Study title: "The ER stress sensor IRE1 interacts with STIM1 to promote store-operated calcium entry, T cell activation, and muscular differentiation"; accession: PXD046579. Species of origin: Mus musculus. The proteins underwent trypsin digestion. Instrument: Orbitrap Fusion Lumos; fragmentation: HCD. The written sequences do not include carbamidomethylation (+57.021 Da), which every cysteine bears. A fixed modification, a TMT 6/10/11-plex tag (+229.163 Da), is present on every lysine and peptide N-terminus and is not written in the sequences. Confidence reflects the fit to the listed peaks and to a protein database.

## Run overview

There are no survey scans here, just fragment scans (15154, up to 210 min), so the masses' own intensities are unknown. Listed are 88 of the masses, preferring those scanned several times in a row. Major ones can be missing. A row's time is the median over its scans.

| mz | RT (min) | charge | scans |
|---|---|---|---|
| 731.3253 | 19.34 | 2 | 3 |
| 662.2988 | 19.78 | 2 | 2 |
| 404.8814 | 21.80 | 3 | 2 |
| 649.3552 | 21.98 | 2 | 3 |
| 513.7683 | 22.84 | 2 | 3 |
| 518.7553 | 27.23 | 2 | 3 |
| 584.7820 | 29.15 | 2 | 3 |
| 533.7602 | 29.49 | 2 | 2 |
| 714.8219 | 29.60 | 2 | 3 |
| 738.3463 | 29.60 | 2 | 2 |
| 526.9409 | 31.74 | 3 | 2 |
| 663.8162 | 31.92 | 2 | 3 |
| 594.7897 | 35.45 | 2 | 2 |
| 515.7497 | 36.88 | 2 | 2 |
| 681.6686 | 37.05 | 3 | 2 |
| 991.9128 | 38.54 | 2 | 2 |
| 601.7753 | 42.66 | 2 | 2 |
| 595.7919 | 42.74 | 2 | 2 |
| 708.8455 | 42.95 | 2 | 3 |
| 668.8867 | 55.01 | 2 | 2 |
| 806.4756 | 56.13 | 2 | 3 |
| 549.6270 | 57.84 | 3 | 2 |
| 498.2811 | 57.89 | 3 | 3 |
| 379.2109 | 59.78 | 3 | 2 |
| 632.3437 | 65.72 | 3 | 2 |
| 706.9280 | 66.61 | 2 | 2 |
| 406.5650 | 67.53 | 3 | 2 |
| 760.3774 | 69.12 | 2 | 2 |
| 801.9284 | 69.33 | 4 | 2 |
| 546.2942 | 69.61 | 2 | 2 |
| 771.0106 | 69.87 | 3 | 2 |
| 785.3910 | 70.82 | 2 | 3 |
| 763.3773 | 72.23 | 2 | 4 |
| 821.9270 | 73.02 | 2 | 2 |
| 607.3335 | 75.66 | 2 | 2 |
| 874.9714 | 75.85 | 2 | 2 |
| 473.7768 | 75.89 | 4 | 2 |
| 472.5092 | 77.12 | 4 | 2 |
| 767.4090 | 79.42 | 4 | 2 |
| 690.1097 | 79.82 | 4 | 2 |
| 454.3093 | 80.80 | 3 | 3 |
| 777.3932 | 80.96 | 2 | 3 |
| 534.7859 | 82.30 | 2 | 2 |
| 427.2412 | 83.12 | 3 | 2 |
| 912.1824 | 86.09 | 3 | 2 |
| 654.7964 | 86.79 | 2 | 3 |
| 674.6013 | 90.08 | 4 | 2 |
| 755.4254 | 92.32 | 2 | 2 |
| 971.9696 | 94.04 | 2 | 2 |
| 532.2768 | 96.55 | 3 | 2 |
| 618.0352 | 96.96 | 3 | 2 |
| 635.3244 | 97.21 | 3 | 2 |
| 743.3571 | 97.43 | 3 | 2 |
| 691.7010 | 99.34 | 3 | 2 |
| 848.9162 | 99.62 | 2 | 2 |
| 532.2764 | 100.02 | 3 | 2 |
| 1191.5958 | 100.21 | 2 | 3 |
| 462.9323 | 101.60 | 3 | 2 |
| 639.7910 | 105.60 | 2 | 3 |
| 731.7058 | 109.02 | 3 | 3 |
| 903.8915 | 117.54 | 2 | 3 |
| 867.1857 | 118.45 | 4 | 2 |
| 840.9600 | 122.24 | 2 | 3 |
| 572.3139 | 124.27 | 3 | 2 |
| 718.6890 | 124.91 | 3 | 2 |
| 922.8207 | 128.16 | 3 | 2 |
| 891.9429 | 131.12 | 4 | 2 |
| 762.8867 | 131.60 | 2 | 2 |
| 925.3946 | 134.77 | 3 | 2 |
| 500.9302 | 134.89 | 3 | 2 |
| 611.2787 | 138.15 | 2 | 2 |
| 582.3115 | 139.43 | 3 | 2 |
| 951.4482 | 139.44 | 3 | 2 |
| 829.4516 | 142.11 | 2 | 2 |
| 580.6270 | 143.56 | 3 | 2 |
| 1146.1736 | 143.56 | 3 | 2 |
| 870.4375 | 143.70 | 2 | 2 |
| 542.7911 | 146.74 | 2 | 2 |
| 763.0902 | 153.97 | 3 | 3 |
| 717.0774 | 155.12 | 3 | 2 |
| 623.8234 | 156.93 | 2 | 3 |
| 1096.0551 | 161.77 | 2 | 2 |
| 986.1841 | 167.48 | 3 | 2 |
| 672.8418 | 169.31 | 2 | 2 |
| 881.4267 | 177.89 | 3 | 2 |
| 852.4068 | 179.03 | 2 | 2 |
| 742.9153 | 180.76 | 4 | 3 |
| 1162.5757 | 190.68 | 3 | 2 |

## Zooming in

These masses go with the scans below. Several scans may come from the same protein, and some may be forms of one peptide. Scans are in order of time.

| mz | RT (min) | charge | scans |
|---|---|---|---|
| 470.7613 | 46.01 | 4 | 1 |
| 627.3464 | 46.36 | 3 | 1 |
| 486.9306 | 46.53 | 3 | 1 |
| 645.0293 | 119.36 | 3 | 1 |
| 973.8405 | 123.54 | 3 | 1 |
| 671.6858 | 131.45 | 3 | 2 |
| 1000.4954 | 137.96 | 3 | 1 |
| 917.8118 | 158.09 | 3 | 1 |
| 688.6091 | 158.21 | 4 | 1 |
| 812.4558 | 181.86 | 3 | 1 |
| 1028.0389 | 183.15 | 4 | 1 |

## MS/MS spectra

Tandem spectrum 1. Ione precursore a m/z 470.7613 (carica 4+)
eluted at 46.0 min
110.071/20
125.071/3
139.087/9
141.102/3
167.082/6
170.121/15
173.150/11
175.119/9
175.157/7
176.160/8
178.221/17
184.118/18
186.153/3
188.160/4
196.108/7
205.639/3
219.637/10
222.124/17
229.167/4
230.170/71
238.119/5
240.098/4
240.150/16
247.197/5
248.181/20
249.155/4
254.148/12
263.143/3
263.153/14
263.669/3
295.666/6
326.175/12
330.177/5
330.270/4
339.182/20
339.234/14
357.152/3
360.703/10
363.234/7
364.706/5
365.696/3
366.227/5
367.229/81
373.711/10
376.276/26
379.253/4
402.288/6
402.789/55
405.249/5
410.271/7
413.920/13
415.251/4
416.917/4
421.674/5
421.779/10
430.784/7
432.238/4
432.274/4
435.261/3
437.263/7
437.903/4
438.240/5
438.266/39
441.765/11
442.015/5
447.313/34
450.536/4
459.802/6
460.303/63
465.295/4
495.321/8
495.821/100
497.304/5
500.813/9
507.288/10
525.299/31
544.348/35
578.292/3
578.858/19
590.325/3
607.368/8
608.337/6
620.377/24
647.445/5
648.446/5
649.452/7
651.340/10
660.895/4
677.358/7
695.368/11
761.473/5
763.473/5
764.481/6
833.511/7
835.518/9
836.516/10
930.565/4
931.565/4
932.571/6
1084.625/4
Leading candidate: HASTS(+79.97)PADKAK
Probability correct: 95%
Source protein: E3 ubiquitin-protein ligase UBR4 (Ubr4, A2AN08)
Fragment matches:
110.07  imm H
184.12  b1^2
219.64  b2^2
230.17  tag ion
254.15  b3-H2O^2
263.15  b3^2
339.23  a1
363.23  y6^3
367.23  b1
376.28  y1
402.79  y3^2
410.27  a2
438.27  b2
447.31  y2
460.30  y4^2
495.82  y5^2
497.30  a3
507.29  b3-H2O
525.30  b3
544.35  y6^2
578.86  y7-H3PO4^2
608.34  b4-H2O
695.37  b5-H3PO4

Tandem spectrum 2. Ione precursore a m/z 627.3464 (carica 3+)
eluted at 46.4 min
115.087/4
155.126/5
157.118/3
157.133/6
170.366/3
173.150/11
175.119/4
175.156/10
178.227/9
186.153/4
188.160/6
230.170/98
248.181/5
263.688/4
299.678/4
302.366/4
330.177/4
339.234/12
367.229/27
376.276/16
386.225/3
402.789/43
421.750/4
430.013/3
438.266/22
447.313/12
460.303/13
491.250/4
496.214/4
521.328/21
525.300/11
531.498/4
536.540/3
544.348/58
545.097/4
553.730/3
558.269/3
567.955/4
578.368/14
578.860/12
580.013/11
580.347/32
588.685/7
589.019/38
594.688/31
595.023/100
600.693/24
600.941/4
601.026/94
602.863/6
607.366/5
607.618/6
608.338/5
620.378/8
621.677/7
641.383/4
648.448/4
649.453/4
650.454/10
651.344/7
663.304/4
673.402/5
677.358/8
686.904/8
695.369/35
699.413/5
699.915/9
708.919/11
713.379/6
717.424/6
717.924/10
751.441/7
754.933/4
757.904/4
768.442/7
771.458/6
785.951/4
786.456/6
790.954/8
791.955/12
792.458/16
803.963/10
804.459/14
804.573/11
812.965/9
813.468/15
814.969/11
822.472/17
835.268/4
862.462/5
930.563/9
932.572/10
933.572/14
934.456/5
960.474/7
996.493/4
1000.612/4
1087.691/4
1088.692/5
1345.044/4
Same neutral mass as scan 1, in a different charge state and at about the same time. Recurring here: that scan's b1, b2, b3, y1, y2, y3^2, y4^2 and y6^2.
Leading candidate: HASTS(+79.97)PADKAK
Probability correct: 98%
Source protein: E3 ubiquitin-protein ligase UBR4 (Ubr4, A2AN08)
Fragment matches:
230.17  tag ion
339.23  a1
367.23  b1
376.28  y1
402.79  y3^2
438.27  b2
447.31  y2
460.30  y4^2
525.30  b3
544.35  y6^2
578.86  y7-H3PO4^2
594.69  parent-H3PO4^3
608.34  b4-H2O
621.68  parent-NH3^3
641.38  int(PADK)
695.37  b5-H3PO4
713.38  y9-NH3^2
804.57  y3
1087.69  y6
1088.69  y6+i

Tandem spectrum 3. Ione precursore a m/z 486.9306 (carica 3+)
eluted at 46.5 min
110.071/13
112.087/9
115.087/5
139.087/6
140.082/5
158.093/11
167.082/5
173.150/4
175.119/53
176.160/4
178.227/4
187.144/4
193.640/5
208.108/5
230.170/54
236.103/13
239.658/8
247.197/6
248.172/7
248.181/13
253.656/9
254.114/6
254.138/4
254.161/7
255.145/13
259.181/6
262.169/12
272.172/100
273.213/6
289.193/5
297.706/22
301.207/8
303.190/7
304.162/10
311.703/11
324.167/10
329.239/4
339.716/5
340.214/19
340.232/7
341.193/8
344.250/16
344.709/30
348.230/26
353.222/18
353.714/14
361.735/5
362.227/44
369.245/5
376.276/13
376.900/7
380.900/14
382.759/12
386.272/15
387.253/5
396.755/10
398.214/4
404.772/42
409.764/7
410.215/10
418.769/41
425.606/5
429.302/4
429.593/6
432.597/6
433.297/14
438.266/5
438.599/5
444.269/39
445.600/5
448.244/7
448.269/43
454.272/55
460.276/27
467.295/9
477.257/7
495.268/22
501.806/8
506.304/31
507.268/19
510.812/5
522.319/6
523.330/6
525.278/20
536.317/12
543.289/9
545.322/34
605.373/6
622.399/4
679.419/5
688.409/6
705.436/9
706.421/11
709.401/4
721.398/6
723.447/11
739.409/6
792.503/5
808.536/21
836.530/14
Leading candidate: RHVTLPSS(+79.97)PR
Probability correct: 98%
Source protein: E3 ubiquitin-protein ligase UBR4 (Ubr4, A2AN08)
Fragment matches:
110.07  imm H
112.09  imm R-NH3
158.09  y1-NH3
175.12  y1
193.64  b1^2
230.17  tag ion
253.66  b2-NH3^2
254.16  y2-H2O
255.15  y2-NH3
262.17  b2^2
272.17  y2
303.19  b3-NH3^2
311.70  b3^2
341.19  y3-H3PO4
353.22  b4-H2O^2
353.71  b4-NH3^2
362.23  b4^2
386.27  b1
409.76  b5-H2O^2
418.77  b5^2
454.27  parent-H3PO4^3
467.30  b6^2
501.81  b7-H2O^2
506.30  b2-NH3
510.81  b7^2
523.33  b2
525.28  y5-H3PO4
545.32  b8-H3PO4^2
605.37  b3-NH3
622.40  b3
705.44  b4-H2O
706.42  b4-NH3
723.45  b4
739.41  y7-H3PO4
808.54  a5
836.53  b5

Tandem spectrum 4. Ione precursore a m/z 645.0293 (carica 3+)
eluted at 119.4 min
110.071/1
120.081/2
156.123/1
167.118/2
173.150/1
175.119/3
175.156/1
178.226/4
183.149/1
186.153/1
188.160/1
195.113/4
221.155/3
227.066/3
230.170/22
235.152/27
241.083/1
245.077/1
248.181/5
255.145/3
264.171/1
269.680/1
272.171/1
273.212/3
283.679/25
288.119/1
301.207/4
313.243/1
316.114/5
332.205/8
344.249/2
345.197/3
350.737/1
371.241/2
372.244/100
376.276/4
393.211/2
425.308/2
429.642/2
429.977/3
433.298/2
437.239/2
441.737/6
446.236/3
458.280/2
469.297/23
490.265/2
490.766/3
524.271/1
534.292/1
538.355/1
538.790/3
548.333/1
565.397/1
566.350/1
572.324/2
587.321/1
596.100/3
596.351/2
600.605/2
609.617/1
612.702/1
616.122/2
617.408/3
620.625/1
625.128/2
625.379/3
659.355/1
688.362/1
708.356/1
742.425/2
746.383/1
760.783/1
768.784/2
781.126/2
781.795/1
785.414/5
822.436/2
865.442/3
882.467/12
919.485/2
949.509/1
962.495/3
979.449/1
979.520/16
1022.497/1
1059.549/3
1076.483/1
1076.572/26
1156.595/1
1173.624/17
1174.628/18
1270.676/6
Leading candidate: AAPPPPPPPPPLESSPR
Probability correct: 99%
Source protein: E3 ubiquitin-protein ligase UBR4 (Ubr4, A2AN08)
Fragment matches:
167.12  int(PP-CO)
175.12  y1
195.11  int(PP)
230.17  tag ion
255.15  y2-NH3
272.17  y2
273.21  a1
301.21  b1
344.25  a2
372.24  b2
393.21  y7^2
437.24  int(PPLE)
441.74  y8^2
446.24  y4
469.30  b3
490.27  y9^2
490.77  y9^2+i
524.27  int(PPLES)
534.29  int(PPPLE)
538.36  a4
538.79  y10^2
566.35  b4
587.32  y11^2
688.36  y6
785.41  y7
865.44  y8-NH3
882.47  y8
962.50  y9-NH3
979.52  y9
1059.55  y10-NH3
1076.57  y10
1156.60  y11-NH3
1173.62  y11
1174.63  y11+i
1270.68  y12

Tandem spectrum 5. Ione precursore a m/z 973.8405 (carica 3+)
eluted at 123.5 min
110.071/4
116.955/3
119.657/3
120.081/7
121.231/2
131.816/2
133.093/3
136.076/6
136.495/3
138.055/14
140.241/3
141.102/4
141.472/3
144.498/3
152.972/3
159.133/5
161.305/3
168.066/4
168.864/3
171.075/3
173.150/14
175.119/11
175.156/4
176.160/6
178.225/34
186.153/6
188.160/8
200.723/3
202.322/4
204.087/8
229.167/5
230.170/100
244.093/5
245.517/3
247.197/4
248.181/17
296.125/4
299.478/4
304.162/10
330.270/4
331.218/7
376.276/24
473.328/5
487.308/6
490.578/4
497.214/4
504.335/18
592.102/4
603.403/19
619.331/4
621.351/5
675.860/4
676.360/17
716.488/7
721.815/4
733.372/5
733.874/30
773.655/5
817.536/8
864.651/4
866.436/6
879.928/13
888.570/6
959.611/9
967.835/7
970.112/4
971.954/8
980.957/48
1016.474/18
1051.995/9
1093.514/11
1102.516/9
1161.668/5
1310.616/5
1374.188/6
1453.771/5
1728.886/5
Leading candidate: TGSTSSKEDDYESDAATIVQK
Probability correct: 99%
Source protein: E3 ubiquitin-protein ligase UBR4 (Ubr4, A2AN08)
Fragment matches:
136.08  imm Y
230.17  tag ion
331.22  b1
376.28  y1
487.31  y2-NH3
504.34  y2
603.40  y3
676.36  b9^2
716.49  y4
733.87  b10^2
817.54  y5
879.93  b12^2
888.57  y6
959.61  y7
967.84  parent-H2O^3
971.95  b14-H2O^2
980.96  b14^2
1016.47  b15^2
1052.00  b16^2
1093.51  b17-H2O^2
1102.52  b17^2
1161.67  y9
1453.77  y11

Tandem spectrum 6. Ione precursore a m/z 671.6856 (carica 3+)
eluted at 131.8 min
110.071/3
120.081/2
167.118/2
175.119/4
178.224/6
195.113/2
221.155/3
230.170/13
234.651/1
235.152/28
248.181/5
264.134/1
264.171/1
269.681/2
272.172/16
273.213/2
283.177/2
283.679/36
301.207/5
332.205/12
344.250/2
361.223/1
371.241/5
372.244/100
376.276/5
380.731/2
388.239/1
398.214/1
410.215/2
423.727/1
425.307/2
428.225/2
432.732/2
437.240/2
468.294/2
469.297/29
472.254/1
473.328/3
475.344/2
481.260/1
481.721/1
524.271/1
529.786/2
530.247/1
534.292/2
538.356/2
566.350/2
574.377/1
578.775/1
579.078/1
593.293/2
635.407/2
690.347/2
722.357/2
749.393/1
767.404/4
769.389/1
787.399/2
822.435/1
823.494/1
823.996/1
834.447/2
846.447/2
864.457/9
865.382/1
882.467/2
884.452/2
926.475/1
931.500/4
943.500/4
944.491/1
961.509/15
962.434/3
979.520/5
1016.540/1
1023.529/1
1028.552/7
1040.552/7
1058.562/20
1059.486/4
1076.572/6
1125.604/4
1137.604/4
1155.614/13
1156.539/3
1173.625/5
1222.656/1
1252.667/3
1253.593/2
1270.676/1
Against scan 4, this peptide measures about 79.97 Da heavier. The peaks in common include that scan's b1, b2, b3, b4, y1 and y2. Shifted by that mass, divided by the ion's charge: that scan's y7 to 865.38, y8 to 962.43, y8^2 to 481.72, y9 to 1059.49, y9^2 to 530.25.
Leading candidate: AAPPPPPPPPPLESS(+79.97)PR
Probability correct: 80%
Alternative assignments: AAPPPPPPPPPLES(+79.97)SPR (prob. 20%)
Same sequence; the site is what is uncertain.
Source protein: E3 ubiquitin-protein ligase UBR4 (Ubr4, A2AN08)
Fragment matches (first sequence):
167.12  int(PP-CO)
175.12  y1
195.11  int(PP)
230.17  tag ion
272.17  y2
273.21  a1
301.21  b1
344.25  a2
372.24  b2
428.23  y4-H3PO4
432.73  y8-H3PO4^2
437.24  int(PPLE)
469.30  b3
481.26  y9-H3PO4^2
481.72  y8^2
524.27  int(PPLES)
529.79  y10-H3PO4^2
530.25  y9^2
534.29  int(PPPLE)
538.36  a4
566.35  b4
578.78  y10^2
767.40  y7-H3PO4
864.46  y8-H3PO4
865.38  y7
961.51  y9-H3PO4
962.43  y8
1058.56  y10-H3PO4
1059.49  y9
1155.61  y11-H3PO4
1156.54  y10
1252.67  y12-H3PO4
1253.59  y11

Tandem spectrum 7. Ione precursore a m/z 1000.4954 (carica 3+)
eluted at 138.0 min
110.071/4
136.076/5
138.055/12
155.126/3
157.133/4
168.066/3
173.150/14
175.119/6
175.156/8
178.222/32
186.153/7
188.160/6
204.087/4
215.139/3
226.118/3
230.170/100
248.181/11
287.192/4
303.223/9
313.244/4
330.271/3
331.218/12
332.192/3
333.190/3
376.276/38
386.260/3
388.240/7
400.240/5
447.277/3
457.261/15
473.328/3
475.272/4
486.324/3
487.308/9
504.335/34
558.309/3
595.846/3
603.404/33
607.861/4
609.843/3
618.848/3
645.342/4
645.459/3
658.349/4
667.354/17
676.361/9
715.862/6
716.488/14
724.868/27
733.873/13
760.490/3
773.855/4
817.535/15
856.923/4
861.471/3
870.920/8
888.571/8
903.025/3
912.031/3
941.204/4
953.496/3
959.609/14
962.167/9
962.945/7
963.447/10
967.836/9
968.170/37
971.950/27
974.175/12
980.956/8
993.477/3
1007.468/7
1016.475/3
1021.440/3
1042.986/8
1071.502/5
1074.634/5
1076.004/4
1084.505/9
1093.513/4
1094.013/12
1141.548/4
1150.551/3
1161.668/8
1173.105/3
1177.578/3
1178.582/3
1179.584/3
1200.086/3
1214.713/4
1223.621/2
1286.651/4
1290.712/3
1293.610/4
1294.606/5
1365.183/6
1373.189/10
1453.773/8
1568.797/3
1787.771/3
Leading candidate: TGSTS(+79.97)SKEDDYESDAATIVQK
Probability correct: 40%
Alternative assignments: TGST(+79.97)SSKEDDYESDAATIVQK (prob. 30%); TGS(+79.97)TSSKEDDYESDAATIVQK (prob. 15%); TGSTSS(+79.97)KEDDYESDAATIVQK (prob. 10%)
Same sequence; the site is what is uncertain.
Source protein: E3 ubiquitin-protein ligase UBR4 (Ubr4, A2AN08)
Fragment matches (first sequence):
136.08  imm Y
215.14  int(TI)
230.17  tag ion
303.22  a1
331.22  b1
376.28  y1
388.24  b2
447.28  a3
457.26  b3-H2O
475.27  b3
486.32  y2-H2O
487.31  y2-NH3
504.34  y2
558.31  b4-H2O
603.40  y3
609.84  b8-H3PO4^2
645.34  b5-H3PO4
667.35  b9-H3PO4^2
716.49  y4
724.87  b10-H3PO4^2
773.86  b10^2
817.54  y5
870.92  b12-H3PO4^2
888.57  y6
959.61  y7
967.84  parent-H3PO4^3
971.95  b14-H3PO4^2
1007.47  b15-H3PO4^2
1042.99  b16-H3PO4^2
1074.63  y8
1093.51  b17-H3PO4^2
1161.67  y9
1290.71  y10
1453.77  y11
1568.80  y12

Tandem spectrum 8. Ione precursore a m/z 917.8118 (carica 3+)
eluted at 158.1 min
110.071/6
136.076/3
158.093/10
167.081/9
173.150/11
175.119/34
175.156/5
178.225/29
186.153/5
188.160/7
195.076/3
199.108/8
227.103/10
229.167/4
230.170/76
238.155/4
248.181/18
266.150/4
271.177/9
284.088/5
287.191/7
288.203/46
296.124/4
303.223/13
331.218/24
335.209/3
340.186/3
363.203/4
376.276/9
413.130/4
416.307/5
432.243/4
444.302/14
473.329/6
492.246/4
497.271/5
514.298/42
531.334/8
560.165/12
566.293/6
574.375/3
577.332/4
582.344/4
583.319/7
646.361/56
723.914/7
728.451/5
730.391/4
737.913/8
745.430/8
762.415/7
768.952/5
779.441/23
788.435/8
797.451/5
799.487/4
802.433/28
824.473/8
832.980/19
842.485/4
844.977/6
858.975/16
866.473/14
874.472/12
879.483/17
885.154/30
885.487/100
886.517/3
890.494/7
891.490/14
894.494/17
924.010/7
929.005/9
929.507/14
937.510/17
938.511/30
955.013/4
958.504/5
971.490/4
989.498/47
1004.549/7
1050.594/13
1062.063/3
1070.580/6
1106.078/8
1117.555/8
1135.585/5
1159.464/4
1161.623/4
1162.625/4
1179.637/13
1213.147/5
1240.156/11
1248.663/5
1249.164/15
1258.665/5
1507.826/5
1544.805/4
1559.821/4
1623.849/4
Leading candidate: TLSDVEDQKELASPVS(+79.97)PELR
Probability correct: 55%
Alternative assignments: TLSDVEDQKELAS(+79.97)PVSPELR (prob. 40%)
Same sequence; the site is what is uncertain.
Source protein: E3 ubiquitin-protein ligase UBR4 (Ubr4, A2AN08)
Fragment matches (first sequence):
158.09  y1-NH3
175.12  y1
199.11  int(PE-CO)
227.10  int(PE)
230.17  tag ion
271.18  y2-NH3
288.20  y2
303.22  a1
331.22  b1
340.19  int(PEL)
416.31  a2
444.30  b2
497.27  y4-NH3
514.30  y4
531.33  b3
583.32  y5-H3PO4
646.36  b4
728.45  int(QKEL)
730.39  int(EDQK)
737.91  b9^2
745.43  b5
768.95  y12-H3PO4^2
779.44  y7-H3PO4
802.43  b10^2
832.98  y13-H3PO4^2
858.98  b11^2
866.47  y8-H3PO4
874.47  b6
885.15  parent-H3PO4^3
885.49  b12-H2O^2
890.49  y14-H3PO4^2
894.49  b12^2
929.01  b13-H2O^2
929.51  b13-H2O^2+i
937.51  y9-H3PO4
955.01  y15-H3PO4^2
971.49  b7-H2O
989.50  b7
1004.55  y16-H3PO4^2
1050.59  y10-H3PO4
1062.06  y17-H3PO4^2
1070.58  b16-H3PO4^2
1117.56  b8
1179.64  y11-H3PO4

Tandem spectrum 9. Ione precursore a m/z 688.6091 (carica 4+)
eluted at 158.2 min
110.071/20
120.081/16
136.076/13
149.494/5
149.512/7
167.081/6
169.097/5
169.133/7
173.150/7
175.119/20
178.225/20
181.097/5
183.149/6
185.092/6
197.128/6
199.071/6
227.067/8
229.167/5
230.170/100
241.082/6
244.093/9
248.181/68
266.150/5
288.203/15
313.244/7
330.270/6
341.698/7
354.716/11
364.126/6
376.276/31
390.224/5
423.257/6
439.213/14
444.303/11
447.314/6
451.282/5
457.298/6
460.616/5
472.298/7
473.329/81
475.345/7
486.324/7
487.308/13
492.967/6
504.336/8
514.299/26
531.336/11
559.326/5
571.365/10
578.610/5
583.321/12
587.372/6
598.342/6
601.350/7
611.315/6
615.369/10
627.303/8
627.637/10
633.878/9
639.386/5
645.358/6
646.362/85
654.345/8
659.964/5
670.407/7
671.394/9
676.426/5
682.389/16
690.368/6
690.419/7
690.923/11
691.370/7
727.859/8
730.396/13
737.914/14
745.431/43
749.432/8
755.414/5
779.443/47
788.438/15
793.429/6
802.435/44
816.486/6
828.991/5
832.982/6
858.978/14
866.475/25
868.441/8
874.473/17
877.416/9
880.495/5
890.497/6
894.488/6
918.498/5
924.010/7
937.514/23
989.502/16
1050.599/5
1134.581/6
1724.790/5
Leading candidate: TLSDVEDQKELASPVS(+79.97)PELR
Probability correct: 99%
Source protein: E3 ubiquitin-protein ligase UBR4 (Ubr4, A2AN08)
Fragment matches:
175.12  y1
230.17  tag ion
288.20  y2
341.70  y6-H3PO4^2
364.13  int(PVS(+79.97))
390.22  y7-H3PO4^2
439.21  y7^2
444.30  b2
514.30  y4
531.34  b3
583.32  y5-H3PO4
601.35  int(DQK)
615.37  int(QKE)
646.36  b4
682.39  y6-H3PO4
730.40  int(EDQK)
737.91  b9^2
745.43  b5
779.44  y7-H3PO4
793.43  b10-H2O^2
802.44  b10^2
832.98  y13-H3PO4^2
858.98  b11^2
866.48  y8-H3PO4
874.47  b6
877.42  y7
890.50  y14-H3PO4^2
894.49  b12^2
937.51  y9-H3PO4
989.50  b7
1050.60  y10-H3PO4

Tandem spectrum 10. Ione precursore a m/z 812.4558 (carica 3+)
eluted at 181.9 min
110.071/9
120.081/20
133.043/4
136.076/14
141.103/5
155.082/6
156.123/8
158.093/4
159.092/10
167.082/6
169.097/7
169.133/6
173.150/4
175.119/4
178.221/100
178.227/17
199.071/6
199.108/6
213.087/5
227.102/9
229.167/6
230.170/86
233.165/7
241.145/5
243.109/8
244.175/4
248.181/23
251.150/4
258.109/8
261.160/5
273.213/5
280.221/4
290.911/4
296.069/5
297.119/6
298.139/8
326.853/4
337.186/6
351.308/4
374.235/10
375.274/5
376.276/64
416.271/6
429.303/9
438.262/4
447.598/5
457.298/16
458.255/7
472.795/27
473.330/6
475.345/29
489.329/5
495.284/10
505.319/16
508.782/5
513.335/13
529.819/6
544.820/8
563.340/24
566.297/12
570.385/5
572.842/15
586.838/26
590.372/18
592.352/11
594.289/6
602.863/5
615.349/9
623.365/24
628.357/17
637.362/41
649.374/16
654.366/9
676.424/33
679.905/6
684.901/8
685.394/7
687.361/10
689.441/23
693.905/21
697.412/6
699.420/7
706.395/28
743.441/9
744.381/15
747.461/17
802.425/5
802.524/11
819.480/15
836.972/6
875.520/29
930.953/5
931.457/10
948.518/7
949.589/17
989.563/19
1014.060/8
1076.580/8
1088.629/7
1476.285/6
Leading candidate: SVFIAQNVASLQELGGSEK
Probability correct: 99%
Source protein: E3 ubiquitin-protein ligase UBR4 (Ubr4, A2AN08)
Fragment matches:
120.08  imm F
230.17  tag ion
376.28  y1
416.27  b2
505.32  y2
563.34  b3
592.35  y3
649.37  y4
676.42  b4
706.40  y5
747.46  b5
819.48  y6
875.52  b6
948.52  y7
989.56  b7
1076.58  y8
1088.63  b8

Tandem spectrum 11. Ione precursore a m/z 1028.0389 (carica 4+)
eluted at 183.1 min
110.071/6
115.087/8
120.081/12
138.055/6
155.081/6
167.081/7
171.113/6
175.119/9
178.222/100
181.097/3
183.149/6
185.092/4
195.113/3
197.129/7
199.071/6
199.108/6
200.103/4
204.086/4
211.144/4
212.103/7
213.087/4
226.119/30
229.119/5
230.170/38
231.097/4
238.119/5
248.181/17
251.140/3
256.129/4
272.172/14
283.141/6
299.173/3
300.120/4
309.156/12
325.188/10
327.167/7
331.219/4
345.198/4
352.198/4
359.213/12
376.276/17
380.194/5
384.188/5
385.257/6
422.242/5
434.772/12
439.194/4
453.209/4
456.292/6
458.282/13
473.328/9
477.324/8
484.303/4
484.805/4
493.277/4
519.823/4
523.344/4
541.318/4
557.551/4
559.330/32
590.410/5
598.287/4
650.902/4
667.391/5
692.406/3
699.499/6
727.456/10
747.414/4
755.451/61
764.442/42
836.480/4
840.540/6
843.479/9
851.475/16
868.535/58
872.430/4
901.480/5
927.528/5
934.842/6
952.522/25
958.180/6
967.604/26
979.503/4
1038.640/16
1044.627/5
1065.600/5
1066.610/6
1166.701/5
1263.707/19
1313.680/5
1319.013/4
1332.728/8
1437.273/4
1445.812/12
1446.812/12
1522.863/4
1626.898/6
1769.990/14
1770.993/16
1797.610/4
Leading candidate: EVTPVLVAQTQSSGPQTSTTPQVLS(+79.97)PTITSPPNALPR
Probability correct: 99%
Source protein: Cell division cycle protein 27 homolog (Cdc27, A2A6Q5)
Fragment matches:
155.08  int(GP)
167.08  int(SP-H2O)
171.11  int(VA)
175.12  y1
181.10  int(TP-H2O)
183.15  int(LP-CO)
185.09  int(SP)
195.11  int(PP)
197.13  int(PV)
199.11  int(TP)
200.10  int(AQ)
211.14  int(LP)
212.10  int(PN)
226.12  int(PQ)
230.17  tag ion
272.17  y2
283.14  int(GPQ)
299.17  int(VAQ)
309.16  int(PPN)
325.19  int(PQV)
327.17  int(PQT)
331.22  a1
359.21  b1
380.19  int(PPNA)
384.19  int(GPQT)
385.26  y3
456.29  y4
458.28  b2
493.28  int(PPNAL)
541.32  b3-H2O
559.33  b3
667.39  y6
727.46  a5
747.41  y7-NH3
755.45  b5
764.44  y7
840.54  a6
851.48  y8
868.54  b6
952.52  y9
967.60  b7
1038.64  b8
1065.60  y10
1066.61  y10+i
1166.70  b9
1263.71  y12
1332.73  y13-H3PO4
1445.81  y14-H3PO4
1446.81  y14-H3PO4+i
1626.90  b14
1769.99  y17-H3PO4
1770.99  y17-H3PO4+i

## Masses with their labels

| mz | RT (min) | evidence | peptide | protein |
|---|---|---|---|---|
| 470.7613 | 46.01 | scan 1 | HASTS(+79.97)PADKAK | Ubr4 |
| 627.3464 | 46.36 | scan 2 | HASTS(+79.97)PADKAK | Ubr4 |
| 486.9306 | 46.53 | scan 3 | RHVTLPSS(+79.97)PR | Ubr4 |
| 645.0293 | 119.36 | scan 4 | AAPPPPPPPPPLESSPR | Ubr4 |
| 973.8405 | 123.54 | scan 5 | TGSTSSKEDDYESDAATIVQK | Ubr4 |
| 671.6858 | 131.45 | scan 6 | AAPPPPPPPPPLESS(+79.97)PR (site uncertain) | Ubr4 |
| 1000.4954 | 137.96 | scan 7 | TGSTS(+79.97)SKEDDYESDAATIVQK (site uncertain) | Ubr4 |
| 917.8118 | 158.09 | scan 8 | TLSDVEDQKELASPVS(+79.97)PELR (site uncertain) | Ubr4 |
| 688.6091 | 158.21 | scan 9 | TLSDVEDQKELASPVS(+79.97)PELR | Ubr4 |
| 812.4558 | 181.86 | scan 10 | SVFIAQNVASLQELGGSEK | Ubr4 |
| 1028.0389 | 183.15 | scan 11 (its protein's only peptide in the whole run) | EVTPVLVAQTQSSGPQTSTTPQVLS(+79.97)PTITSPPNALPR | Cdc27 (rests on one peptide) |

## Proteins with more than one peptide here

- Scans 1, 2, 3, 4, 5, 6, 7, 8, 9 and 10: 6 peptides of E3 ubiquitin-protein ligase UBR4 (Ubr4, A2AN08). These scans cover residues 166-185, 237-255, 360-380, 606-622, 1757-1767 and 2709-2718 of its 5180 residues.